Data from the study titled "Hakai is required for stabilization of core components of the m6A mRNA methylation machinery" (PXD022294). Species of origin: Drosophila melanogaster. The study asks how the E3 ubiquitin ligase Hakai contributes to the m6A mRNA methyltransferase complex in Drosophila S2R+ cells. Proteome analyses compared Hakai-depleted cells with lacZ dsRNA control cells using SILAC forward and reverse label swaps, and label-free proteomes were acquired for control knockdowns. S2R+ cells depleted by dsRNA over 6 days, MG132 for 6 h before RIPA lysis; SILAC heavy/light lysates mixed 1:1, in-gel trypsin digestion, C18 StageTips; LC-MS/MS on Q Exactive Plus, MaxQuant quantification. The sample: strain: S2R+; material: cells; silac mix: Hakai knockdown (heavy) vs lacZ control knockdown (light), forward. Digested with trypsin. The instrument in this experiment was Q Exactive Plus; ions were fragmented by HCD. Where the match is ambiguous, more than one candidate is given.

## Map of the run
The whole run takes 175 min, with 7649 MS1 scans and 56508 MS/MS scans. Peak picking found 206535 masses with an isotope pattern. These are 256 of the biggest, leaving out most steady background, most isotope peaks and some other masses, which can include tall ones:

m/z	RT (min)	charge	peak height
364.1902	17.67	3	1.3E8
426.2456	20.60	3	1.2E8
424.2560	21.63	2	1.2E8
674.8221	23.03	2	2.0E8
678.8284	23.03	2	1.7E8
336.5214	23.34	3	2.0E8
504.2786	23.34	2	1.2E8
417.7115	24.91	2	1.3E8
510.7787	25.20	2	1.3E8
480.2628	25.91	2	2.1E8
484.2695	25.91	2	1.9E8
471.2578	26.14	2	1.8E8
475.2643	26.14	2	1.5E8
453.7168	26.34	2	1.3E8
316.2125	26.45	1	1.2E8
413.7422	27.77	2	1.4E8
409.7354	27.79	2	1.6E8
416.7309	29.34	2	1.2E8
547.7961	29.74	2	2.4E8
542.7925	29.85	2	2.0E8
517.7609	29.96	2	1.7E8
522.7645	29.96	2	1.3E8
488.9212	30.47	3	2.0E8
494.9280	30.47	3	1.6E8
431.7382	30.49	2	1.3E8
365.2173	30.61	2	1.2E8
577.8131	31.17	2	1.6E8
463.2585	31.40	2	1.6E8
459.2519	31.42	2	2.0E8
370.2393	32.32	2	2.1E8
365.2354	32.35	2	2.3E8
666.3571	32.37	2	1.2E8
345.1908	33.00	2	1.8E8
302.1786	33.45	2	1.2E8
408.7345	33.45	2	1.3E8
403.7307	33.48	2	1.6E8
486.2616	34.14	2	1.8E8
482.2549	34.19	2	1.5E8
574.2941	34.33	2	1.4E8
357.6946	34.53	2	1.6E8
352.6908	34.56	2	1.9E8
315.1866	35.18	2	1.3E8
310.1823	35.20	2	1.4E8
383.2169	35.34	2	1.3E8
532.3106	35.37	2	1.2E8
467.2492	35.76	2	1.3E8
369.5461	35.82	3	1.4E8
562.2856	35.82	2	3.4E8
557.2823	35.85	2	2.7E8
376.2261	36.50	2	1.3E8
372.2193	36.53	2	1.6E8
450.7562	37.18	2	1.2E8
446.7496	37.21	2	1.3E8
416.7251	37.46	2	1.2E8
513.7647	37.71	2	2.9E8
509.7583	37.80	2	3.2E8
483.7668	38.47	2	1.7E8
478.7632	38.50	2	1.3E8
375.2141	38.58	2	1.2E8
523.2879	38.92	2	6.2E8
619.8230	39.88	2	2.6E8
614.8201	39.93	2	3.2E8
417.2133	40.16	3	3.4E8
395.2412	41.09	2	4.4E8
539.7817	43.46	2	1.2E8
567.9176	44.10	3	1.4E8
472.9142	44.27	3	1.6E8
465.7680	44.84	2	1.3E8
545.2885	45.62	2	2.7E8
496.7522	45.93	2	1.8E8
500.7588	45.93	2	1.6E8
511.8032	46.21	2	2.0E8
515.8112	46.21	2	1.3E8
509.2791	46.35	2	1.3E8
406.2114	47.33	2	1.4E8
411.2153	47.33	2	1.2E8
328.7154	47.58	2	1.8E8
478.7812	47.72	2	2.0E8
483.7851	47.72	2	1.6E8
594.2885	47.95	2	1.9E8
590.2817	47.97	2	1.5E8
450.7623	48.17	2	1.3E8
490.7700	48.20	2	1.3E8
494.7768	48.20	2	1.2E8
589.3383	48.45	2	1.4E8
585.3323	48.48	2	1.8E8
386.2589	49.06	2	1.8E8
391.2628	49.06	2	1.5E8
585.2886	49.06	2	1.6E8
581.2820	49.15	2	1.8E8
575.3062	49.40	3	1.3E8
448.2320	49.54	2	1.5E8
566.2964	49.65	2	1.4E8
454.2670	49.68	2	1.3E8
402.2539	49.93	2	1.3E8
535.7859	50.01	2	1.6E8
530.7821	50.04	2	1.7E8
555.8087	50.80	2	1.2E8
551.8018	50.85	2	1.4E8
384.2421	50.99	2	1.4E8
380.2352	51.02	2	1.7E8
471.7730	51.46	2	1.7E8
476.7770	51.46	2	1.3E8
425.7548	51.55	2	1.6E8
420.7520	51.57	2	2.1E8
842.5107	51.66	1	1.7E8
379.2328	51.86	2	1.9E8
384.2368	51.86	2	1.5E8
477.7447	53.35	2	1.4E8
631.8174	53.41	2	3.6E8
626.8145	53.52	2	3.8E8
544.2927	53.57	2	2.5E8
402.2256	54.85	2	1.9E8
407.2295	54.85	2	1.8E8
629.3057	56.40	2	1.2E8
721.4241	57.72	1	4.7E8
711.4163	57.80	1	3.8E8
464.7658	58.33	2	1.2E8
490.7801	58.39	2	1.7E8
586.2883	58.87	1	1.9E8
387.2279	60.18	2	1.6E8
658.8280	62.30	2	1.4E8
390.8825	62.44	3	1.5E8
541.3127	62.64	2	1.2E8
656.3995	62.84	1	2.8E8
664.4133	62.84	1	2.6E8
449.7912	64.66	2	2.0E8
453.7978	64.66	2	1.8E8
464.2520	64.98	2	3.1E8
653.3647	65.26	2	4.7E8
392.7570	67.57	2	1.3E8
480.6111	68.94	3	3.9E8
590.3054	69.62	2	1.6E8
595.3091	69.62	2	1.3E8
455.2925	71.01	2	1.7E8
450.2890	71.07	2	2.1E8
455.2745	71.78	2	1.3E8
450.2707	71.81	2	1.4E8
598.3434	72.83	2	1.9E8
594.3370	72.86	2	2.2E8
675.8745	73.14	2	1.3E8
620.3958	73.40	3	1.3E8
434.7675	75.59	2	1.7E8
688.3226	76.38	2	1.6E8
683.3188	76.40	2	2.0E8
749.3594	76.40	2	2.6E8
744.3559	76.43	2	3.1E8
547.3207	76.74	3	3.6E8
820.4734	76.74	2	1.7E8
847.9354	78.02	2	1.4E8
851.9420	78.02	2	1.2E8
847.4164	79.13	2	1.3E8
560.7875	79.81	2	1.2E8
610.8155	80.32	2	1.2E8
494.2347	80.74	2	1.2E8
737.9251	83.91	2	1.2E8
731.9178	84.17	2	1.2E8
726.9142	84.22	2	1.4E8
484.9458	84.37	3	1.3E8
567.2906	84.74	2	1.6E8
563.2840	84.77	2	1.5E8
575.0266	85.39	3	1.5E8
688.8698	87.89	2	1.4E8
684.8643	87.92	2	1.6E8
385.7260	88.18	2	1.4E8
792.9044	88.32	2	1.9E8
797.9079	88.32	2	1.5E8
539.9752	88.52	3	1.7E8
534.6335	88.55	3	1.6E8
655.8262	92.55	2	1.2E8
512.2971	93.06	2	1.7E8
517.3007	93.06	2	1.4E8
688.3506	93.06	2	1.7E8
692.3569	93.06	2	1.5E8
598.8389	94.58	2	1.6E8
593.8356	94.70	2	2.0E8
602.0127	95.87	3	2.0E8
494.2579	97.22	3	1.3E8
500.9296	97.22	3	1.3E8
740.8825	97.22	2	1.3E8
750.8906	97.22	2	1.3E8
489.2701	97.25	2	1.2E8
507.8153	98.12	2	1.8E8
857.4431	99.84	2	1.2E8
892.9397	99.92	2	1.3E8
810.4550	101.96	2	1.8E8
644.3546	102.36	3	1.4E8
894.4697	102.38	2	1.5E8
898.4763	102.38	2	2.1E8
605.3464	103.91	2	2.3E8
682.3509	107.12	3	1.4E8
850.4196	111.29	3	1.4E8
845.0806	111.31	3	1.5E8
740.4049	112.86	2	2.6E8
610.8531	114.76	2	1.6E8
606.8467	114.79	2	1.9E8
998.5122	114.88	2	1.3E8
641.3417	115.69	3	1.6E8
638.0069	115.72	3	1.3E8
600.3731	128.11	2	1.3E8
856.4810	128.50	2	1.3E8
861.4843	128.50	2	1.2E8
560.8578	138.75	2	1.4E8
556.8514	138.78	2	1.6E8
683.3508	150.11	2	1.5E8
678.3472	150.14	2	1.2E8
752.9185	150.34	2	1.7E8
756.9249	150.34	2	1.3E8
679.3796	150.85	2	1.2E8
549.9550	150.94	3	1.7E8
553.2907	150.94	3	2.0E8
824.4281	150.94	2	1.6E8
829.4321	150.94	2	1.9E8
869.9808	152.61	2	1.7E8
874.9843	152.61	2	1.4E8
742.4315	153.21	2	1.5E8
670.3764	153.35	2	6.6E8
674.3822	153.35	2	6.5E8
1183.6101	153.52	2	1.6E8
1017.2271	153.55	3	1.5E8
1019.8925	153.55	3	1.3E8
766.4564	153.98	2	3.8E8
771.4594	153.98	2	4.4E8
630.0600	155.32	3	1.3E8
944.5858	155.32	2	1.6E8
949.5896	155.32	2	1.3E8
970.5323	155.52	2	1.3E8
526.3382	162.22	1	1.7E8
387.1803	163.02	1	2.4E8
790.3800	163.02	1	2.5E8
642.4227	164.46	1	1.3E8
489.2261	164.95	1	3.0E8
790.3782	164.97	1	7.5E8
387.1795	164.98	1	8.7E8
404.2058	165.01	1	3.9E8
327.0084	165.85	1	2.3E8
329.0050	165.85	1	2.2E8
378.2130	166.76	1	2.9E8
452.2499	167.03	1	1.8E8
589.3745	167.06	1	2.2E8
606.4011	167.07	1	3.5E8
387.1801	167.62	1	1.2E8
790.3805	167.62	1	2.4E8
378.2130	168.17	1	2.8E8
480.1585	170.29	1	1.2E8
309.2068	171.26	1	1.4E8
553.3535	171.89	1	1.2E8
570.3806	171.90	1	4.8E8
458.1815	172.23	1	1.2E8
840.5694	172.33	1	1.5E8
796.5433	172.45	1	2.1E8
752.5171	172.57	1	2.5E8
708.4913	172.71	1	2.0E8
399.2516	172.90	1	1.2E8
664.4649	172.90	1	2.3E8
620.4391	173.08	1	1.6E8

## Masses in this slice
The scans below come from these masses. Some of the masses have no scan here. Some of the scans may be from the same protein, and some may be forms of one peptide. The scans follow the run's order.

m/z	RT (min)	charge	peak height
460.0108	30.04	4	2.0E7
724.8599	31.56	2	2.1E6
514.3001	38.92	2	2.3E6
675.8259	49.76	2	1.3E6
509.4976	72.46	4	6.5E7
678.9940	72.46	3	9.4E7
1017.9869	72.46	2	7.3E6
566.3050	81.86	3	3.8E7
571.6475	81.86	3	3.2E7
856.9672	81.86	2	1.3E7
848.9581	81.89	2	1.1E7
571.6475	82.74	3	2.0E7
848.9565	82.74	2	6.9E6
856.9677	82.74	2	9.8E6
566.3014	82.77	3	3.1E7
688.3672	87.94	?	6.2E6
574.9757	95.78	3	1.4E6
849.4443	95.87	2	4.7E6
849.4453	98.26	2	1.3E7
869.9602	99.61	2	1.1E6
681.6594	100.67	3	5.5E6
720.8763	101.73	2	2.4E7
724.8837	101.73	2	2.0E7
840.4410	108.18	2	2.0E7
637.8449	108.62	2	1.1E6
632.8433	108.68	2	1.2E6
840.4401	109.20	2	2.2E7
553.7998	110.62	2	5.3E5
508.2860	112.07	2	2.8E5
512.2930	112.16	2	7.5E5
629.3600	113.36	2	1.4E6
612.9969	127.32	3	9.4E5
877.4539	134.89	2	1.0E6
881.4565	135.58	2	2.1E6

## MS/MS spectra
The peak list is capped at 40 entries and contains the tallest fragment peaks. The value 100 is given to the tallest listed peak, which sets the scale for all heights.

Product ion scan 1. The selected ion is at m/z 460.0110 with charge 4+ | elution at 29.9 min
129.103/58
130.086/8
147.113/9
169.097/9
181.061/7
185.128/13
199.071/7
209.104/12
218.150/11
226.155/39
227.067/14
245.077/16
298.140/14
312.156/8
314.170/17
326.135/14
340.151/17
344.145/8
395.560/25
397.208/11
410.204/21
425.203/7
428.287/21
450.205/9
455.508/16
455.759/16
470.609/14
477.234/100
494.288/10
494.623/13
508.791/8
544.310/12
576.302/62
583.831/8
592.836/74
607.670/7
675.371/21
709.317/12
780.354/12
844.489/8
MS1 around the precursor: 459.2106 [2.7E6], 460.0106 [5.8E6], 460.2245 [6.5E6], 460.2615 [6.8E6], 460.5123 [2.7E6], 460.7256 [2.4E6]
Candidate peptides: no peptide assigned

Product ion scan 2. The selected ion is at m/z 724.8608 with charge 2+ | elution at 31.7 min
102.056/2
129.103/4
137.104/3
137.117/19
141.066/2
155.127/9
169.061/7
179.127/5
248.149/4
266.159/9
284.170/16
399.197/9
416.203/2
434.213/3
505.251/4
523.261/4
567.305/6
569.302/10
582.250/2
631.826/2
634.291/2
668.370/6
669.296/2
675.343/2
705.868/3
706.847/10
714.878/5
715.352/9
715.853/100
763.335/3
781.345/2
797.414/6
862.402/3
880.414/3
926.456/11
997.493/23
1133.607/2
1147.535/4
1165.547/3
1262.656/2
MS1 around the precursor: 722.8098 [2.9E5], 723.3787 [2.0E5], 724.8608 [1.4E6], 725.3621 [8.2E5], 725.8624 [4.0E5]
Candidate peptides:
- KEHQEEVDGLHK	0.90
Peak assignments: 102.06: imm. E; 129.10: y1-18; 266.16: y2-18; 284.17: y2; 505.25: b4-18; 523.26: b4; 569.30: y5; 634.29: b5-18; 668.37: y6; 715.85: parent-18^2+; 763.34: b6-18; 781.35: b6; 797.41: y7; 862.40: b7-18; 880.41: b7; 926.46: y8; 1147.54: b10-18; 1165.55: b10

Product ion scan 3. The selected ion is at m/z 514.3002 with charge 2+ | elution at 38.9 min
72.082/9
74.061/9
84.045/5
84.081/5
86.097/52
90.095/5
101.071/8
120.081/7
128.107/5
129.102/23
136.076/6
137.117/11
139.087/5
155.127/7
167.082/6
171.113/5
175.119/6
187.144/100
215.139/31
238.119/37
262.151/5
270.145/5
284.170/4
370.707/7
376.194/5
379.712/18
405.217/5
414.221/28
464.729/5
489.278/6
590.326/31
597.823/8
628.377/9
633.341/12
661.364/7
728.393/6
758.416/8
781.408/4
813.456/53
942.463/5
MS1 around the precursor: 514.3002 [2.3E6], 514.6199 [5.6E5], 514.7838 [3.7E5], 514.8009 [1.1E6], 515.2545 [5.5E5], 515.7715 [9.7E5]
Candidate peptides:
- TLGQITSATK[Label:13C(6)15N(2)]	0.30
Peak assignments: 74.06: a1; 84.05: imm. Q-17; 86.10: imm. L/I; 101.07: imm. Q; 137.12: y1-18; 155.13: y1; 171.11: LG internal; 187.14: a2; 215.14: b2; 628.38: y6; 813.46: y8

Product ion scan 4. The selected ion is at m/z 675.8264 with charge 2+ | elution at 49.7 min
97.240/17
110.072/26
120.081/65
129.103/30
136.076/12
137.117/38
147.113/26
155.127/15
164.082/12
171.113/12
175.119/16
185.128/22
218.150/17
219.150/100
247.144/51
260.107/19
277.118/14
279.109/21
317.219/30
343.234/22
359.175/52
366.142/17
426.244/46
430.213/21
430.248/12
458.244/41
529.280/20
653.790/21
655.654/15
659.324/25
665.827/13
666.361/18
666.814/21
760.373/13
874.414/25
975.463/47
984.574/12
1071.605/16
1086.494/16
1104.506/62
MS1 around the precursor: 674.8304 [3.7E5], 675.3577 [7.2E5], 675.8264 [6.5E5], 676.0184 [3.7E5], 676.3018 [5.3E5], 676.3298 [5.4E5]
Candidate peptides: unknown

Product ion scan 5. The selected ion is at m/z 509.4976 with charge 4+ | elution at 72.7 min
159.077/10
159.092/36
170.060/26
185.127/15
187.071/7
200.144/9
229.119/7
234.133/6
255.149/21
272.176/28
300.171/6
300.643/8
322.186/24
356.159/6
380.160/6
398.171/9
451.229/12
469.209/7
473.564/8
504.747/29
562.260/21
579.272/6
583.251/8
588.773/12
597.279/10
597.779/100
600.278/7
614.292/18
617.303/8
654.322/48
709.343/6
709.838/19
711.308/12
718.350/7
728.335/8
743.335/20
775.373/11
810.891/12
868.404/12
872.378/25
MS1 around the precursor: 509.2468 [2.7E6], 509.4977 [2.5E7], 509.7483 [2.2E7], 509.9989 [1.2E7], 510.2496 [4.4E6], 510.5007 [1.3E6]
Candidate peptides:
- WLDANQLADK[Label:13C(6)15N(2)]EEYEHR[Label:13C(6)15N(4)]	0.99
Peak assignments: 159.08: DA-28 internal; 159.09: imm. W; 185.13: y1; 187.07: DA internal; 229.12: LD internal; 272.18: a2; 300.17: b2; 322.19: y2; 451.23: y3; 504.75: y7^2+; 562.26: y8^2+; 579.27: y14^3+; 583.25: b5-17; 588.77: y9-18^2+; 597.78: y9^2+; 600.28: b5; 614.29: y4; 654.32: y10^2+; 709.34: y11-18^2+; 709.84: y11-17^2+; 711.31: b6-17; 718.35: y11^2+; 728.34: b6; 743.34: y5; 775.37: y12^2+; 810.89: y13^2+; 868.40: y14^2+; 872.38: y6

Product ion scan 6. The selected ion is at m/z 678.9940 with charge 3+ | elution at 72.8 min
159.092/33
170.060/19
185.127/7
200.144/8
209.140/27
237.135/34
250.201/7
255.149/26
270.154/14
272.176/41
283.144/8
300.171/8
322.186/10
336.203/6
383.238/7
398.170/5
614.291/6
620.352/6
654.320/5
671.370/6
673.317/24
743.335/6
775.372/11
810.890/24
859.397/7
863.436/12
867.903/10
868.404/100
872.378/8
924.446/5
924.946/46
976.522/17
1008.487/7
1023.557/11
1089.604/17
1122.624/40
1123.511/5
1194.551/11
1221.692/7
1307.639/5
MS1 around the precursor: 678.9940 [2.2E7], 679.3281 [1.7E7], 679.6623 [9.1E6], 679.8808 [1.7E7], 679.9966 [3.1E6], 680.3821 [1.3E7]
Same neutral mass as scan 5, at another charge and at about the same time. Shared peaks include scan 5's y2, y4, y5, y6, y10^2+, y12^2+, y13^2+ and y14^2+.
Candidate peptides:
- WLDANQLADK[Label:13C(6)15N(2)]EEYEHR[Label:13C(6)15N(4)]	0.99
Peak assignments: 159.09: imm. W; 185.13: y1; 272.18: a2; 300.17: b2; 322.19: y2; 614.29: y4; 654.32: y10^2+; 673.32: parent-17^3+; 743.34: y5; 775.37: y12^2+; 810.89: y13^2+; 859.40: y14-18^2+; 868.40: y14^2+; 872.38: y6; 924.95: y15^2+; 1008.49: y7; 1123.51: y8; 1194.55: y9; 1307.64: y10

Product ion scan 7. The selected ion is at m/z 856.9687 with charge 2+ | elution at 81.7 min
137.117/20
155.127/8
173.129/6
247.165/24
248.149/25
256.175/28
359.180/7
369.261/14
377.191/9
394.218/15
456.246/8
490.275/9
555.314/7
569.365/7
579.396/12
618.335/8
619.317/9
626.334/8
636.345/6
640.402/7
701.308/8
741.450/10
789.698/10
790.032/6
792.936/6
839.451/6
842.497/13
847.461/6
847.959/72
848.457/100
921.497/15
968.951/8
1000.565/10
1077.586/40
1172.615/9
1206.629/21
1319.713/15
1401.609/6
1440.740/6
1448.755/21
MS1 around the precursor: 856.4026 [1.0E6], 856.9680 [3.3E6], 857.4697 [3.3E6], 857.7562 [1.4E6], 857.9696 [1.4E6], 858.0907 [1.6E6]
Candidate peptides:
- QK[Label:13C(6)15N(2)]ELEGVC[Nethylmaleimide]NPIITK[Label:13C(6)15N(2)]	0.99
Peak assignments: 137.12: y1-18; 155.13: y1; 247.17: b2-18; 248.15: b2-17; 256.18: y2; 369.26: y3; 377.19: b3-17; 394.22: b3; 490.28: b4-17; 579.40: y5; 618.34: b5-18; 619.32: b5-17; 636.35: b5; 792.94: y13^2+; 847.96: parent-18^2+; 848.46: parent-17^2+; 921.50: y7; 1077.59: y9; 1206.63: y10; 1319.71: y11; 1440.74: b12-17; 1448.76: y12

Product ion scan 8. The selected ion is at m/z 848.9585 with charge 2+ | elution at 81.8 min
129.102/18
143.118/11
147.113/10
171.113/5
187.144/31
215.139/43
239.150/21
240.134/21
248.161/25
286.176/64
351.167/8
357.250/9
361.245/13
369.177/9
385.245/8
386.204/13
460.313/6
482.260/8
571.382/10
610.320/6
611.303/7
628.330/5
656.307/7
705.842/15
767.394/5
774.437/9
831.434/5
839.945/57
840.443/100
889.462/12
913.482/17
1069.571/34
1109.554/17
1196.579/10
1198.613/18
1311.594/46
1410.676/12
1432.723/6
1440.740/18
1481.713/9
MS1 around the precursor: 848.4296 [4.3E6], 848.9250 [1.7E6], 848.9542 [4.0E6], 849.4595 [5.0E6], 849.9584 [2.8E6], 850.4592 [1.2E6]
Candidate peptides:
- QKELEGVC[Nethylmaleimide]NPIITK	0.90
Peak assignments: 129.10: y1-18; 147.11: y1; 187.14: IT-28 internal; 215.14: IT internal; 239.15: b2-18; 240.13: b2-17; 248.16: y2; 361.25: y3; 369.18: b3-17; 386.20: b3; 482.26: b4-17; 571.38: y5; 610.32: b5-18; 611.30: b5-17; 628.33: b5; 767.39: b7-17; 839.95: parent-18^2+; 840.44: parent-17^2+; 913.48: y7; 1069.57: y9; 1198.61: y10; 1432.72: b12-17; 1440.74: y12

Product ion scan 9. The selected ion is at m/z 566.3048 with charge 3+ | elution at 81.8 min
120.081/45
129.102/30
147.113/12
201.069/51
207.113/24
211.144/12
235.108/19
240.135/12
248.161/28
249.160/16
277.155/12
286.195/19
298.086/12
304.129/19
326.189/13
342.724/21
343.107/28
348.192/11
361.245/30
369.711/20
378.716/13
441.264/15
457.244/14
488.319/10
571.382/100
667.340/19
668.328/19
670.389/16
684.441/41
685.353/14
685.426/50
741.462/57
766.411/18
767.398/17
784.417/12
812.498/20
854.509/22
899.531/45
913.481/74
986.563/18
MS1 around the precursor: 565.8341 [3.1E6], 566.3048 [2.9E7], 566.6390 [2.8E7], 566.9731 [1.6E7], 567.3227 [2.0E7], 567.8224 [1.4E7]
The same neutral mass as scan 8, in a different charge state and at about the same time. The peaks in common include that scan's y1, y2, y3, y5 and y7.
Candidate peptides:
- QKELEGVC[Nethylmaleimide]NPIITK	0.99
Peak assignments: 120.08: b2-18^2+; 129.10: y1-18; 147.11: y1; 211.14: PI internal; 240.14: b2-17; 248.16: y2; 286.20: y5^2+; 343.11: C[Nethylmaleimide]N internal; 361.25: y3; 457.24: y7^2+; 571.38: y5; 667.34: b6-18; 668.33: b6-17; 685.35: b6; 685.43: y6; 766.41: b7-18; 767.40: b7-17; 784.42: b7; 913.48: y7

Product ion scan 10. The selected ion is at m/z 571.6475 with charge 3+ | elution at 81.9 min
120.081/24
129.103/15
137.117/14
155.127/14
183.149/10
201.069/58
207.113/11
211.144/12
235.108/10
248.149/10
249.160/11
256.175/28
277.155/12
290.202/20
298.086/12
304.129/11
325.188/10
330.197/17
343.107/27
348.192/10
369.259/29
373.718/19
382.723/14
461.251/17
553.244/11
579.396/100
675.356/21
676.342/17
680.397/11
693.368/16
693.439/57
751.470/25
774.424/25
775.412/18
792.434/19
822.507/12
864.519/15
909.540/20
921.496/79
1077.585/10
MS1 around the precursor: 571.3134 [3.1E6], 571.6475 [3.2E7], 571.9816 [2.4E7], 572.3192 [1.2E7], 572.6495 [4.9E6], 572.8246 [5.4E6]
The same neutral mass as scan 7, at another charge and at about the same time. Shared peaks include that scan's y1, y2, y3, y5, y7 and y9.
Candidate peptides:
- QK[Label:13C(6)15N(2)]ELEGVC[Nethylmaleimide]NPIITK[Label:13C(6)15N(2)]	0.99
Peak assignments: 137.12: y1-18; 155.13: y1; 183.15: PI-28 internal; 211.14: PI internal; 248.15: b2-17; 256.18: y2; 290.20: y5^2+; 325.19: NPI internal; 343.11: C[Nethylmaleimide]N internal; 369.26: y3; 461.25: y7^2+; 553.24: C[Nethylmaleimide]NPI internal; 579.40: y5; 675.36: b6-18; 676.34: b6-17; 693.37: b6; 693.44: y6; 774.42: b7-18; 775.41: b7-17; 792.43: b7; 921.50: y7; 1077.59: y9

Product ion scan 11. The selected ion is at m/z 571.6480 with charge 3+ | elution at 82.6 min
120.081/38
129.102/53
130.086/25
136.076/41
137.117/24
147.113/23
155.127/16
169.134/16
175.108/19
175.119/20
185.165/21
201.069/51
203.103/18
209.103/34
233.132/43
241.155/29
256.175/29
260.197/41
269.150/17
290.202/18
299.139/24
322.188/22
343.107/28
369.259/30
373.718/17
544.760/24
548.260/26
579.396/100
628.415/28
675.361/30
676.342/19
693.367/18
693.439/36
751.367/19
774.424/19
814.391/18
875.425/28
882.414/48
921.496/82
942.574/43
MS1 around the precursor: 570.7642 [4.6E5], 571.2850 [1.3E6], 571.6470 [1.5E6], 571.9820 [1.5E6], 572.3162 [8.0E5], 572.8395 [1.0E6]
The same neutral mass as scan 7, in a different charge state. Recurring here: that scan's y1, y2, y3, y5 and y7.
Candidate peptides:
- QK[Label:13C(6)15N(2)]ELEGVC[Nethylmaleimide]NPIITK[Label:13C(6)15N(2)]	0.99
Peak assignments: 137.12: y1-18; 155.13: y1; 256.18: y2; 290.20: y5^2+; 369.26: y3; 579.40: y5; 675.36: b6-18; 676.34: b6-17; 693.37: b6; 693.44: y6; 774.42: b7-18; 921.50: y7

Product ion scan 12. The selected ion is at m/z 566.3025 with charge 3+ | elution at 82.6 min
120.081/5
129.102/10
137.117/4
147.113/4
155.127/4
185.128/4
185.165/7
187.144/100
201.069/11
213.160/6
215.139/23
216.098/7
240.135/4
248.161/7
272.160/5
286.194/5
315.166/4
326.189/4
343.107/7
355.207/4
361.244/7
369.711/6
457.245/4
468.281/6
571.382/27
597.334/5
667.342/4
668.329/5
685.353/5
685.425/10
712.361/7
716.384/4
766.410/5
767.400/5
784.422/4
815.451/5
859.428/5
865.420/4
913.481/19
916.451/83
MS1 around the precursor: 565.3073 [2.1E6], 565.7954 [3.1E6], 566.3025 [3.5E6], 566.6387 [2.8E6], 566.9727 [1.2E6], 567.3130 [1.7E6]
The same precursor as scan 9. Shared peaks include scan 9's y1, y2, y3, y5, y5^2+, y6, y7 and y7^2+.
Candidate peptides:
- QKELEGVC[Nethylmaleimide]NPIITK	0.99
Peak assignments: 120.08: b2-18^2+; 129.10: y1-18; 147.11: y1; 240.14: b2-17; 248.16: y2; 286.19: y5^2+; 361.24: y3; 457.25: y7^2+; 571.38: y5; 667.34: b6-18; 668.33: b6-17; 685.35: b6; 685.43: y6; 712.36: y12-17^2+; 766.41: b7-18; 767.40: b7-17; 784.42: b7; 913.48: y7

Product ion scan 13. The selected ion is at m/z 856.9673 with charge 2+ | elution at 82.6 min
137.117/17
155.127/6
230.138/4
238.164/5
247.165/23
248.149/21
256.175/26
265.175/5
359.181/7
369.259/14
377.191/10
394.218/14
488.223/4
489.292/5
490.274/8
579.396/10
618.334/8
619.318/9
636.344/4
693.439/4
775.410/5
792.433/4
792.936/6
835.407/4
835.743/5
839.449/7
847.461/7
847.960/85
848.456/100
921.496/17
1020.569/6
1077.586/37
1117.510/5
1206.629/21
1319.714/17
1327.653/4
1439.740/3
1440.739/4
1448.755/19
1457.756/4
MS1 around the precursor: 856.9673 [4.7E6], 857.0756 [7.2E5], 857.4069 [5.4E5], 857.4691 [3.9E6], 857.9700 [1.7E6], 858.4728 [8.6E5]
Same neutral mass as scan 10, at another charge. The peaks in common include that scan's b7, y1, y2, y3, y5, y6, y7 and y9.
Candidate peptides:
- QK[Label:13C(6)15N(2)]ELEGVC[Nethylmaleimide]NPIITK[Label:13C(6)15N(2)]	0.99
Peak assignments: 137.12: y1-18; 155.13: y1; 238.16: y2-18; 247.17: b2-18; 248.15: b2-17; 256.18: y2; 265.18: b2; 369.26: y3; 377.19: b3-17; 394.22: b3; 489.29: b4-18; 490.27: b4-17; 579.40: y5; 618.33: b5-18; 619.32: b5-17; 636.34: b5; 693.44: y6; 775.41: b7-17; 792.43: b7; 792.94: y13^2+; 847.96: parent-18^2+; 848.46: parent-17^2+; 921.50: y7; 1020.57: y8; 1077.59: y9; 1117.51: b9-17; 1206.63: y10; 1319.71: y11; 1327.65: b11-17; 1439.74: b12-18; 1440.74: b12-17; 1448.76: y12; 1457.76: b12

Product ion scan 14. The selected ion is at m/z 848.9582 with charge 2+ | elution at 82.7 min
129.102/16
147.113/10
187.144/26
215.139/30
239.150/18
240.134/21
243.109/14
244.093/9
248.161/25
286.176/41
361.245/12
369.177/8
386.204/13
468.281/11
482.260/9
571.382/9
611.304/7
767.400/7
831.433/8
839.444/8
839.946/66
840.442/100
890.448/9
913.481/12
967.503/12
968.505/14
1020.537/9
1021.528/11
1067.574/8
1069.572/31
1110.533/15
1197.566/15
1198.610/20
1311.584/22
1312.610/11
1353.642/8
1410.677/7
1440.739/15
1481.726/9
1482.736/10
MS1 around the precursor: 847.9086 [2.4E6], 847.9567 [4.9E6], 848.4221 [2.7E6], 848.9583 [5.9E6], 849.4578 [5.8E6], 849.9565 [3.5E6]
The same precursor as scan 8. The peaks in common include that scan's y1, y2, y3, y5, y7, y9, y10 and y12.
Candidate peptides:
- QKELEGVC[Nethylmaleimide]NPIITK	0.90
Peak assignments: 129.10: y1-18; 147.11: y1; 187.14: IT-28 internal; 215.14: IT internal; 239.15: b2-18; 240.13: b2-17; 248.16: y2; 361.25: y3; 369.18: b3-17; 386.20: b3; 482.26: b4-17; 571.38: y5; 611.30: b5-17; 767.40: b7-17; 839.95: parent-18^2+; 840.44: parent-17^2+; 913.48: y7; 1069.57: y9; 1198.61: y10; 1440.74: y12

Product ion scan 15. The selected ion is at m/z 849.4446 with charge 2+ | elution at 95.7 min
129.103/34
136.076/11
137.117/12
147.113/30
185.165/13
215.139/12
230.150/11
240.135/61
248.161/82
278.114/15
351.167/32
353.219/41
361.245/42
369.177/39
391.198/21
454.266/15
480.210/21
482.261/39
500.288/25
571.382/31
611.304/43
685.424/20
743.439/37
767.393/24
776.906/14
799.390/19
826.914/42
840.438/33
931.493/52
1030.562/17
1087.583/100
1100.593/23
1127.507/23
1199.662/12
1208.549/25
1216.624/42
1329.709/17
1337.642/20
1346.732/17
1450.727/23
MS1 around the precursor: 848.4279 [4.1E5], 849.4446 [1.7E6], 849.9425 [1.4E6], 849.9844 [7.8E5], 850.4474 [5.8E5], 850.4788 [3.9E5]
Relative to scan 8, this peptide measures about 0.97 Da heavier. Shared peaks include scan 8's y1, y2, y3 and y5.
Candidate peptides:
- Q[Deamidated]KELEGVC[Nethylmaleimide]NPIITK	0.90
Peak assignments: 129.10: y1-18; 147.11: y1; 215.14: IT internal; 230.15: a2; 240.14: b2-18; 248.16: y2; 361.25: y3; 369.18: b3-18; 482.26: b4-18; 571.38: y5; 611.30: b5-18; 685.42: y6; 767.39: b7-18; 840.44: parent-18^2+; 1127.51: b9; 1337.64: b11; 1450.73: b12

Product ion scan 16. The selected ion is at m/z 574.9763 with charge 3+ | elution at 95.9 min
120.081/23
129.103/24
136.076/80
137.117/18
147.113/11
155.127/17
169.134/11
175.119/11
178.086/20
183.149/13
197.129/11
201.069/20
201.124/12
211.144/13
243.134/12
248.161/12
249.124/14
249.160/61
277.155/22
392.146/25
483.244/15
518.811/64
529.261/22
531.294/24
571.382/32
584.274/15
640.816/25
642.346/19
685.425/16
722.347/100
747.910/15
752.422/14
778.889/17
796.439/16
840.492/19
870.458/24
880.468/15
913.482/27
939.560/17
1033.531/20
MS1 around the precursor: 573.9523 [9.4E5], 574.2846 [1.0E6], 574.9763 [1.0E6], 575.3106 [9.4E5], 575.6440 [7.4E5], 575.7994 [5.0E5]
Candidate peptides:
- [Delta:H(2)C(2)]-QKELEGVC[Nethylmaleimide]NPIITK	0.25
Peak assignments: 129.10: y1-18; 147.11: y1; 248.16: y2; 571.38: y5; 685.43: y6; 913.48: y7

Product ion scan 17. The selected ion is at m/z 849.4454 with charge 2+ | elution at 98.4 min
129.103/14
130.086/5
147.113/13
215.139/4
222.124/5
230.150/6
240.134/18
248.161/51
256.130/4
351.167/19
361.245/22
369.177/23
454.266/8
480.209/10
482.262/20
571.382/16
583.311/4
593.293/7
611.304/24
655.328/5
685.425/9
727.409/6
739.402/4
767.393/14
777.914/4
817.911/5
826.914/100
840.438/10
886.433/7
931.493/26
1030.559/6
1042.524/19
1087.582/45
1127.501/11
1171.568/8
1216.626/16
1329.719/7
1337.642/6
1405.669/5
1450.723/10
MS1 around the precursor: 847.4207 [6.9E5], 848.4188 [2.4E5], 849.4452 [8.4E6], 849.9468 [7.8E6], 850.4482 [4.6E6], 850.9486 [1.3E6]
The same precursor as scan 15, but 3 min later. Recurring here: scan 15's b9, b11, b12, y1, y2, y3, y5 and y6.
Candidate peptides:
- Q[Deamidated]KELEGVC[Nethylmaleimide]NPIITK	0.90
Peak assignments: 129.10: y1-18; 130.09: y1-17; 147.11: y1; 215.14: IT internal; 230.15: a2; 240.13: b2-18; 248.16: y2; 361.25: y3; 369.18: b3-18; 482.26: b4-18; 571.38: y5; 611.30: b5-18; 685.43: y6; 767.39: b7-18; 840.44: parent-18^2+; 1127.50: b9; 1337.64: b11; 1450.72: b12

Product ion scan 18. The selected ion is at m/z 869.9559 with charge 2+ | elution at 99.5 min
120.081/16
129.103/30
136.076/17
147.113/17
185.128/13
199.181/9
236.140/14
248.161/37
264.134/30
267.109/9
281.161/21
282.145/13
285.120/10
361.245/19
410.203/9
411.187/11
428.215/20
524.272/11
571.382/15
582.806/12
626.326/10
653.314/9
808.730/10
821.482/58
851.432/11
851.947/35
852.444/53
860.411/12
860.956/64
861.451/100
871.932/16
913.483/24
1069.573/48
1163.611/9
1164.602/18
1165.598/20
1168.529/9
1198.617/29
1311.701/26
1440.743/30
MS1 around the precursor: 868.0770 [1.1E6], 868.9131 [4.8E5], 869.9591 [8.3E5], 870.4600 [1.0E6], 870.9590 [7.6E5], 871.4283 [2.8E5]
Compared with scan 8, this peptide measures about 41.99 Da heavier. Recurring here: that scan's y1, y2, y3, y5, y7, y9, y10 and y12.
Candidate peptides:
- [Acetyl]-QKELEGVC[Nethylmaleimide]NPIITK	0.85
Peak assignments: 129.10: y1-18; 147.11: y1; 248.16: y2; 281.16: b2-18; 282.15: b2-17; 361.25: y3; 410.20: b3-18; 411.19: b3-17; 428.22: b3; 524.27: b4-17; 571.38: y5; 653.31: b5-17; 860.96: parent-18^2+; 861.45: parent-17^2+; 913.48: y7; 1069.57: y9; 1168.53: b9; 1198.62: y10; 1311.70: y11; 1440.74: y12

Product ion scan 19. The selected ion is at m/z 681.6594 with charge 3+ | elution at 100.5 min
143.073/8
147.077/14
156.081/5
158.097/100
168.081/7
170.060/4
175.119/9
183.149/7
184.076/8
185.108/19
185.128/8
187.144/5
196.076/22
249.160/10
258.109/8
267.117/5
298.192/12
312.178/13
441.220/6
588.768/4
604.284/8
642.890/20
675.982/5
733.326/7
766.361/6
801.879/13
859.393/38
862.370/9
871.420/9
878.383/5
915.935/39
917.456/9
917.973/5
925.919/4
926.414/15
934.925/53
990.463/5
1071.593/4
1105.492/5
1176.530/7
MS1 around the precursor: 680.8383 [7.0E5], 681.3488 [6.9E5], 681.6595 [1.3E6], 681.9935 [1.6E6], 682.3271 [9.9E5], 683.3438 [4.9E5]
Candidate peptides:
- [Delta:H(2)C(2)]-WLDANQLADKEEYEHR	0.75
Peak assignments: 175.12: y1; 185.11: a1; 185.13: LA internal; 298.19: a2; 312.18: y2; 588.77: y9^2+; 604.28: y4; 675.98: parent-17^3+; 733.33: y5; 766.36: y12^2+; 801.88: b13^2+; 859.39: y14^2+; 862.37: y6; 915.94: y15^2+; 925.92: b15-18^2+; 926.41: b15-17^2+; 934.93: b15^2+; 990.46: y7; 1105.49: y8; 1176.53: y9

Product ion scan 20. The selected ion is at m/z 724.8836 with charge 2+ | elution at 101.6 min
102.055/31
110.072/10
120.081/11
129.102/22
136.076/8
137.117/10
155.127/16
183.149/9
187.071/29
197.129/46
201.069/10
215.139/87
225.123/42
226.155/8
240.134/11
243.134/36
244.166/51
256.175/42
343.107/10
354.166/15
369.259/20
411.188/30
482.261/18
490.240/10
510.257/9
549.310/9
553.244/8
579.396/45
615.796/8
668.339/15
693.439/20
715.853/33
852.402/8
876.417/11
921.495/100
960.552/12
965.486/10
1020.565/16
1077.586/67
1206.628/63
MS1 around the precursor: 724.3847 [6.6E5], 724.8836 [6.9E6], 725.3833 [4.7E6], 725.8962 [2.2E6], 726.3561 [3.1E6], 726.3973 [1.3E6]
Against scan 13, the neutral mass is about 264.17 Da lighter. Shared peaks include scan 13's y2, y3, y5, y6, y7, y8, y9 and y10.
Candidate peptides:
- ELEGVC[Nethylmaleimide]NPIITK[Label:13C(6)15N(2)]	0.99
Peak assignments: 102.06: a1; 137.12: y1-18; 155.13: y1; 187.07: EG internal; 215.14: a2; 225.12: b2-18; 243.13: b2; 256.18: y2; 343.11: C[Nethylmaleimide]N internal; 354.17: b3-18; 369.26: y3; 411.19: b4-18; 510.26: b5-18; 553.24: C[Nethylmaleimide]NPI internal; 579.40: y5; 693.44: y6; 921.50: y7; 1020.57: y8; 1077.59: y9; 1206.63: y10

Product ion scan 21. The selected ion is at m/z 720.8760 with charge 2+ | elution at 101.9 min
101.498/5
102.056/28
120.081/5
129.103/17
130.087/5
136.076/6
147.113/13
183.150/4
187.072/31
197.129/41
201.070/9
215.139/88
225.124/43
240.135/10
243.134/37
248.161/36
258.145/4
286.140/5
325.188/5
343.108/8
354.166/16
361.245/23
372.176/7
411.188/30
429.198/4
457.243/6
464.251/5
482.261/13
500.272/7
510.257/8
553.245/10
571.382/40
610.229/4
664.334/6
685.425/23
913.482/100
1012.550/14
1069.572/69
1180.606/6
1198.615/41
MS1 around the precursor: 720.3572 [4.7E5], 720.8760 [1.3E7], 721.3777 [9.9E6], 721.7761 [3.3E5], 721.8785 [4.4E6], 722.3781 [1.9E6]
Against scan 20, the neutral mass is about 8.02 Da lighter. Shared peaks include scan 20's b2. Moved by the same mass: scan 20's y1 to 147.11, y2 to 248.16, y3 to 361.25, y5 to 571.38, y6 to 685.43.
Candidate peptides:
- ELEGVC[Nethylmaleimide]NPIITK	0.99
Peak assignments: 102.06: a1; 129.10: y1-18; 130.09: y1-17; 147.11: y1; 187.07: EG internal; 215.14: a2; 225.12: b2-18; 243.13: b2; 248.16: y2; 286.14: EGV internal; 325.19: NPI internal; 343.11: C[Nethylmaleimide]N internal; 354.17: b3-18; 361.25: y3; 372.18: b3; 411.19: b4-18; 429.20: b4; 457.24: y7^2+; 510.26: b5-18; 553.25: C[Nethylmaleimide]NPI internal; 571.38: y5; 685.43: y6; 913.48: y7; 1012.55: y8; 1069.57: y9; 1180.61: y10-18; 1198.62: y10

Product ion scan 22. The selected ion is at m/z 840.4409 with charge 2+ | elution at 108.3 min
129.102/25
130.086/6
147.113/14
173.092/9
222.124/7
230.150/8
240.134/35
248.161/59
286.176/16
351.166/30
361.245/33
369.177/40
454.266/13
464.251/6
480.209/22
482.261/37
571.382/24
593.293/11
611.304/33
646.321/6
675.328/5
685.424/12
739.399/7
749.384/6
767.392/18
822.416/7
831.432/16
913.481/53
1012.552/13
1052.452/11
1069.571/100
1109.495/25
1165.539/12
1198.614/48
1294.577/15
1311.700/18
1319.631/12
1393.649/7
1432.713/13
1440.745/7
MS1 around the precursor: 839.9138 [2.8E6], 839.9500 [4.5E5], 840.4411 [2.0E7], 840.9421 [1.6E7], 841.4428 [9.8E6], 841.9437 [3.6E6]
Relative to scan 12, this peptide measures about 17.02 Da lighter. Shared peaks include that scan's y1, y2, y3, y5, y6 and y7. Moved by the same mass: scan 12's b7 to 767.39.
Candidate peptides:
- [Gln->pyro-Glu]-QKELEGVC[Nethylmaleimide]NPIITK	0.99
Peak assignments: 129.10: y1-18; 130.09: y1-17; 147.11: y1; 222.12: b2-18; 230.15: y2-18; 240.13: b2; 248.16: y2; 351.17: b3-18; 361.25: y3; 369.18: b3; 454.27: a4; 464.25: b4-18; 482.26: b4; 571.38: y5; 593.29: b5-18; 611.30: b5; 685.42: y6; 739.40: a7; 749.38: b7-18; 767.39: b7; 831.43: parent-18^2+; 913.48: y7; 1012.55: y8; 1069.57: y9; 1109.50: b9; 1198.61: y10; 1311.70: y11; 1319.63: b11; 1432.71: b12; 1440.75: y12

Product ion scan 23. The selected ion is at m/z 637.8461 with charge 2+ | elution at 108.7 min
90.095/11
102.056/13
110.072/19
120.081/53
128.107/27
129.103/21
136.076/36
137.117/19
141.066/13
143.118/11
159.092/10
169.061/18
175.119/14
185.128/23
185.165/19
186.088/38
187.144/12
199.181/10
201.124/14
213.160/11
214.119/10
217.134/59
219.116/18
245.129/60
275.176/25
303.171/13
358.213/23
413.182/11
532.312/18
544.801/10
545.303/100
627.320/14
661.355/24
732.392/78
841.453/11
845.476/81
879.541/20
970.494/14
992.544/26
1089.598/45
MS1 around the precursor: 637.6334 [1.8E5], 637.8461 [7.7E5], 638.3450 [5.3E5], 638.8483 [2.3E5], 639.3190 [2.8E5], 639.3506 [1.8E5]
Candidate peptides:
- ANPFLAEYALR[Label:13C(6)15N(4)]	0.99
Peak assignments: 102.06: imm. E; 120.08: imm. F; 136.08: imm. Y; 169.06: b2-17; 185.13: y1; 186.09: b2; 217.13: PF-28 internal; 245.13: PF internal; 358.21: PFL internal; 413.18: b4-17; 532.31: y4; 545.30: y9^2+; 661.36: y5; 732.39: y6; 845.48: y7; 992.54: y8; 1089.60: y9

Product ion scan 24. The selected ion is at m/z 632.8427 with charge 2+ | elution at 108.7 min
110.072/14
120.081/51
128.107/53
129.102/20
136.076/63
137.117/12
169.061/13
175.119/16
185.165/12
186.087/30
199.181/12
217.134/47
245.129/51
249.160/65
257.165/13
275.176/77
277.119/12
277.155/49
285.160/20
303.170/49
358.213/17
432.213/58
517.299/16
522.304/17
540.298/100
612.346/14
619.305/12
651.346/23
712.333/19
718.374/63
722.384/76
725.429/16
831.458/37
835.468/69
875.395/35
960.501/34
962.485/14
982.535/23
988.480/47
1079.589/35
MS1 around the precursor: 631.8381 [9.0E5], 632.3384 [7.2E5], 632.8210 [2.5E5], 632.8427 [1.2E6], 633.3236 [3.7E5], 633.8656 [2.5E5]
Against scan 23, the neutral mass is about 10.01 Da lighter. The peaks in common include scan 23's b2. Moved by the same mass: scan 23's y1 to 175.12, y4 to 522.30, y5 to 651.35, y6 to 722.38, y7 to 835.47.
Candidate peptides:
- ANPFLAEYALR	0.99
Peak assignments: 120.08: imm. F; 136.08: imm. Y; 169.06: b2-17; 175.12: y1; 186.09: b2; 358.21: PFL internal; 522.30: y4; 540.30: y9^2+; 651.35: y5; 722.38: y6; 835.47: y7; 982.54: y8; 1079.59: y9

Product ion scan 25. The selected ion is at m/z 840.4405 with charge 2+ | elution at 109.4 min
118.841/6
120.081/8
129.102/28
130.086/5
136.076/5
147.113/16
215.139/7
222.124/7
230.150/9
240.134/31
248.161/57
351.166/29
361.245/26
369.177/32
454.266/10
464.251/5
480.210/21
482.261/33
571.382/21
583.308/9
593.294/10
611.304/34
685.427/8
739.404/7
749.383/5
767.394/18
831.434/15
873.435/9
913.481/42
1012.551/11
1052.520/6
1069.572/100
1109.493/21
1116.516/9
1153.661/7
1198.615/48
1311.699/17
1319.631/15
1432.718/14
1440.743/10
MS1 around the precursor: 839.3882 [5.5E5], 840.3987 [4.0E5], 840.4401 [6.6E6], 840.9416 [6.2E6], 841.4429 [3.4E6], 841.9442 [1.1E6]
Same precursor as scan 22. Shared peaks include that scan's y5, y6, y7, y8, y9, y10, y11 and y12.
Candidate peptides:
- [Gln->pyro-Glu]-QKELEGVC[Nethylmaleimide]NPIITK	0.99
Peak assignments: 129.10: y1-18; 130.09: y1-17; 147.11: y1; 215.14: IT internal; 222.12: b2-18; 230.15: y2-18; 240.13: b2; 248.16: y2; 351.17: b3-18; 361.25: y3; 369.18: b3; 454.27: a4; 464.25: b4-18; 482.26: b4; 571.38: y5; 583.31: a5; 593.29: b5-18; 611.30: b5; 685.43: y6; 739.40: a7; 749.38: b7-18; 767.39: b7; 831.43: parent-18^2+; 913.48: y7; 1012.55: y8; 1069.57: y9; 1109.49: b9; 1198.62: y10; 1311.70: y11; 1319.63: b11; 1432.72: b12; 1440.74: y12

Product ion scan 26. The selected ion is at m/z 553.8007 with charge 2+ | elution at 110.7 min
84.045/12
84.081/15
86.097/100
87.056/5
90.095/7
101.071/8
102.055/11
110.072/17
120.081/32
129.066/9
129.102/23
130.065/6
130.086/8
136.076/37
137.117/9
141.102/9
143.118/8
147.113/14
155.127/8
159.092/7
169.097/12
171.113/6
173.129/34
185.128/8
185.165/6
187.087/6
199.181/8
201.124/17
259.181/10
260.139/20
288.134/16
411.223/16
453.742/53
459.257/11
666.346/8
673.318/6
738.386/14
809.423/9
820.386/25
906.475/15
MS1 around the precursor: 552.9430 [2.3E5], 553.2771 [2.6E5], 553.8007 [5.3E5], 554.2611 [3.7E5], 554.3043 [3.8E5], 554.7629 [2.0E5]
Candidate peptides: no reliable match

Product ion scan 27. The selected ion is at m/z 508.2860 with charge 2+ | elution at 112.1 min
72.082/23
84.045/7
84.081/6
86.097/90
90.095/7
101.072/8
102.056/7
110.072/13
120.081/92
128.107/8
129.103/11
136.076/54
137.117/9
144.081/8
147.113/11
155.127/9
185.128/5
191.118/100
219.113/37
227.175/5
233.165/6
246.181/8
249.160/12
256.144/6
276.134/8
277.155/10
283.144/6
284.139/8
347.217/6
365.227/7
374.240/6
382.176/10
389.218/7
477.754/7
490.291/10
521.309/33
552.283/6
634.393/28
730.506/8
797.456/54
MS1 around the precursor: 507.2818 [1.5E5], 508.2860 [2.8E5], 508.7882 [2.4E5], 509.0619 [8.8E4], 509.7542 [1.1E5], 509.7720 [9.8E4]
Candidate peptides:
- AFYLFQVK	0.99
Peak assignments: 72.08: imm. V; 84.05: imm. Q-17; 84.08: imm. K-17; 86.10: imm. L/I; 101.07: imm. Q; 120.08: imm. F; 129.10: y1-18; 136.08: imm. Y; 147.11: y1; 191.12: a2; 219.11: b2; 246.18: y2; 249.16: YL-28 internal; 276.13: FQ internal; 277.16: YL internal; 374.24: y3; 382.18: b3; 389.22: LFQ internal; 521.31: y4; 552.28: YLFQ internal; 634.39: y5; 797.46: y6

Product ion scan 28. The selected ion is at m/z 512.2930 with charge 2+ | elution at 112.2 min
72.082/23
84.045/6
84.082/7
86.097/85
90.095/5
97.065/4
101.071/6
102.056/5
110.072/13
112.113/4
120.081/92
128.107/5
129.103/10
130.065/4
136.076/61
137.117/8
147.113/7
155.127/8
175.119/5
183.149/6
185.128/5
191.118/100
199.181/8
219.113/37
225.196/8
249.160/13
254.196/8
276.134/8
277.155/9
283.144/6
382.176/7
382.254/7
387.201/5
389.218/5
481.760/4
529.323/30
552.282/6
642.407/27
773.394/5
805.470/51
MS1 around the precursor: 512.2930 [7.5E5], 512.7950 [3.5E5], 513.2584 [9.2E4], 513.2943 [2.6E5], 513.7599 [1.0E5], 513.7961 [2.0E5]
Compared with scan 27, this peptide measures about 8.01 Da heavier. The peaks in common include scan 27's b2 and b3. Moved by the same mass: that scan's y1 to 155.13, y2 to 254.20, y3 to 382.25, y4 to 529.32, y5 to 642.41.
Candidate peptides:
- AFYLFQVK[Label:13C(6)15N(2)]	0.99
Peak assignments: 72.08: imm. V; 84.05: imm. Q-17; 86.10: imm. L/I; 101.07: imm. Q; 120.08: imm. F; 136.08: imm. Y; 137.12: y1-18; 155.13: y1; 191.12: a2; 219.11: b2; 249.16: YL-28 internal; 254.20: y2; 276.13: FQ internal; 277.16: YL internal; 382.18: b3; 382.25: y3; 389.22: LFQ internal; 529.32: y4; 552.28: YLFQ internal; 642.41: y5; 805.47: y6

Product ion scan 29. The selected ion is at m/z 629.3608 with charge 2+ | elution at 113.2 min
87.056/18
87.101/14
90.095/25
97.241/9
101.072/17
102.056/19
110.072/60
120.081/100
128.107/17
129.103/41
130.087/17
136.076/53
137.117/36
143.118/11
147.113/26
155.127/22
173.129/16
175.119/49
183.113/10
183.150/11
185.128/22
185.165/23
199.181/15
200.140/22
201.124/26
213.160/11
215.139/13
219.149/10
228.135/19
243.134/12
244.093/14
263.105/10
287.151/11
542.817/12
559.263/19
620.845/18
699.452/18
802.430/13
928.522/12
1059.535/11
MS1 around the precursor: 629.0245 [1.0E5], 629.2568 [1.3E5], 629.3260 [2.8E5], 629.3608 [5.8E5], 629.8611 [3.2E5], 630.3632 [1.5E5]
Candidate peptides:
- SEALGTLQVLAR	0.45
Peak assignments: 101.07: imm. Q; 102.06: imm. E; 175.12: y1; 559.26: b6; 620.85: parent-17^2+; 699.45: y6

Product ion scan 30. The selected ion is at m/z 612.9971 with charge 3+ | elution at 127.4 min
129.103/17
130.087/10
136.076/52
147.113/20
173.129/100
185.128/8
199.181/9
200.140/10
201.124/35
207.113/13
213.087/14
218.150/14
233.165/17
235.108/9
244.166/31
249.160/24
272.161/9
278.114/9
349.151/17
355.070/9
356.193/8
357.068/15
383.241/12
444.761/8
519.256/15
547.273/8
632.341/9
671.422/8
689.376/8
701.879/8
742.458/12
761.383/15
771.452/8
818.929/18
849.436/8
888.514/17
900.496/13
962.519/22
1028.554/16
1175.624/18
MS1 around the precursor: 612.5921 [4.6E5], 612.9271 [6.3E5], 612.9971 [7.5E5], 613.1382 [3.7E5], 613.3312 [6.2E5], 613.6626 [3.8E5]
Candidate peptides:
- SLAYNLFQEQFIHVK	0.99
Peak assignments: 129.10: y1-18; 130.09: y1-17; 136.08: imm. Y; 147.11: y1; 173.13: a2; 185.13: LA internal; 201.12: b2; 207.11: AY-28 internal; 235.11: AY internal; 244.17: a3; 272.16: b3; 278.11: YN internal; 349.15: AYN internal; 383.24: y3; 701.88: y11^2+; 771.45: y6; 818.93: y13^2+; 900.50: y7; 1028.55: y8; 1175.62: y9

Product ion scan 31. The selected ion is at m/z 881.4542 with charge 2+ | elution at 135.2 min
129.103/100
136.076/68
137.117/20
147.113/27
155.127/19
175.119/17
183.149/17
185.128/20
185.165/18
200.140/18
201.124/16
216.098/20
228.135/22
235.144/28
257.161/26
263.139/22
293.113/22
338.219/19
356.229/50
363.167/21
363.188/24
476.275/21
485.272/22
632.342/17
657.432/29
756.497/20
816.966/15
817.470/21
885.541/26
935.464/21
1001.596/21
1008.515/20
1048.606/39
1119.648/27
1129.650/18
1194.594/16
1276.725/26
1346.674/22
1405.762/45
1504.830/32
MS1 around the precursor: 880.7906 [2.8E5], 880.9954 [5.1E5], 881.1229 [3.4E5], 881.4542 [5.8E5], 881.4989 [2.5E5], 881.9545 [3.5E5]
Candidate peptides: no peptide assigned

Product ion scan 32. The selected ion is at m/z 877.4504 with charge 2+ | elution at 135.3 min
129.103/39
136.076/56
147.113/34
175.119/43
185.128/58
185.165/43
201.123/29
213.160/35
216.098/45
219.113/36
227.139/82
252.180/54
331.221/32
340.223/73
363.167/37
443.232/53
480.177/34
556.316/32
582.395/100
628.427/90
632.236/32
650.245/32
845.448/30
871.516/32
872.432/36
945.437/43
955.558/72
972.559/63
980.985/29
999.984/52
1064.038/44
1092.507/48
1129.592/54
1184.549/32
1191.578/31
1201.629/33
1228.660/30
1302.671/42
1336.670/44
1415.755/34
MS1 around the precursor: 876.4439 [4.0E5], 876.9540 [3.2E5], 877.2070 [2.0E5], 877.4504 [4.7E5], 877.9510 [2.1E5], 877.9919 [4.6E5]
Candidate peptides:
- NTFLEM[Oxidation]ITDHYIIK	0.60
Peak assignments: 129.10: y1-18; 136.08: imm. Y; 147.11: y1; 216.10: b2; 363.17: b3; 845.45: parent-64^2+

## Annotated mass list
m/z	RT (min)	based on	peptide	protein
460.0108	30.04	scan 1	unassigned	-
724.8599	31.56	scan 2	KEHQEEVDGLHK	-
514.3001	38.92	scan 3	TLGQITSATK[Label:13C(6)15N(2)] (only a guess)	Polr3C, if the peptide is right
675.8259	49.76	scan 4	unassigned	-
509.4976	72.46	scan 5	WLDANQLADK[Label:13C(6)15N(2)]EEYEHR[Label:13C(6)15N(4)]	Hsc70-4
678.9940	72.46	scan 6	WLDANQLADK[Label:13C(6)15N(2)]EEYEHR[Label:13C(6)15N(4)]	Hsc70-4
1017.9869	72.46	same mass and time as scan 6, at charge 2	WLDANQLADK[Label:13C(6)15N(2)]EEYEHR[Label:13C(6)15N(4)]	Hsc70-4
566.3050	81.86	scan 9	QKELEGVC[Nethylmaleimide]NPIITK	Hsc70-4
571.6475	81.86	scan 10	QK[Label:13C(6)15N(2)]ELEGVC[Nethylmaleimide]NPIITK[Label:13C(6)15N(2)]	Hsc70-4
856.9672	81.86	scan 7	QK[Label:13C(6)15N(2)]ELEGVC[Nethylmaleimide]NPIITK[Label:13C(6)15N(2)]	Hsc70-4
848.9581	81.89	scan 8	QKELEGVC[Nethylmaleimide]NPIITK	Hsc70-4
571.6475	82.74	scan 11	QK[Label:13C(6)15N(2)]ELEGVC[Nethylmaleimide]NPIITK[Label:13C(6)15N(2)]	Hsc70-4
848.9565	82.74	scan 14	QKELEGVC[Nethylmaleimide]NPIITK	Hsc70-4
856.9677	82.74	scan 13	QK[Label:13C(6)15N(2)]ELEGVC[Nethylmaleimide]NPIITK[Label:13C(6)15N(2)]	Hsc70-4
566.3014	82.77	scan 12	QKELEGVC[Nethylmaleimide]NPIITK	Hsc70-4
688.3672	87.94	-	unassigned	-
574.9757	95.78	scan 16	[Delta:H(2)C(2)]-QKELEGVC[Nethylmaleimide]NPIITK (only a guess)	Hsc70-4, if the peptide is right
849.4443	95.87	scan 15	Q[Deamidated]KELEGVC[Nethylmaleimide]NPIITK	Hsc70-4
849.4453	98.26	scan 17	Q[Deamidated]KELEGVC[Nethylmaleimide]NPIITK	Hsc70-4
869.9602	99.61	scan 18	[Acetyl]-QKELEGVC[Nethylmaleimide]NPIITK	Hsc70-4
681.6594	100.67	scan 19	[Delta:H(2)C(2)]-WLDANQLADKEEYEHR (uncertain)	Hsc70-4, if the peptide is right
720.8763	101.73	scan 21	ELEGVC[Nethylmaleimide]NPIITK	Hsc70-4
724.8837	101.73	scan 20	ELEGVC[Nethylmaleimide]NPIITK[Label:13C(6)15N(2)]	Hsc70-4
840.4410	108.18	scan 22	[Gln->pyro-Glu]-QKELEGVC[Nethylmaleimide]NPIITK	Hsc70-4
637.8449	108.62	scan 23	ANPFLAEYALR[Label:13C(6)15N(4)]	Polr3C
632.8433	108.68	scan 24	ANPFLAEYALR	Polr3C
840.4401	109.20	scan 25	[Gln->pyro-Glu]-QKELEGVC[Nethylmaleimide]NPIITK	Hsc70-4
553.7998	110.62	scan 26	unassigned	-
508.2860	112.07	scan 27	AFYLFQVK	Polr3C
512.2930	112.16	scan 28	AFYLFQVK[Label:13C(6)15N(2)]	Polr3C
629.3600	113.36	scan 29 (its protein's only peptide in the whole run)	SEALGTLQVLAR (only a guess)	phospholipase A2 (Q29R25), if the peptide is right (rests on one peptide)
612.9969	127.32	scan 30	SLAYNLFQEQFIHVK	Polr3C
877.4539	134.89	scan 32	NTFLEM[Oxidation]ITDHYIIK (uncertain)	Polr3C, if the peptide is right
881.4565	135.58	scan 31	unassigned	-

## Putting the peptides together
- Scans 5, 6, 7, 8, 9, 10, 11, 12, 13, 14, 15, 17, 18, 20, 21, 22 and 25: 3 peptides of Heat shock 70 kDa protein cognate 4 (Hsc70-4, P11147). These scans cover residues 580-609 of its 651 residues. Scans 16 and 19 may belong here too.
- Scans 23, 24, 27, 28 and 30: 3 peptides of DNA-directed RNA polymerase III subunit RPC3 (Polr3C, Q9VG60). These scans cover residues 70-80, 372-386 and 401-408 of its 522 residues. Scans 3 and 32 may belong here too.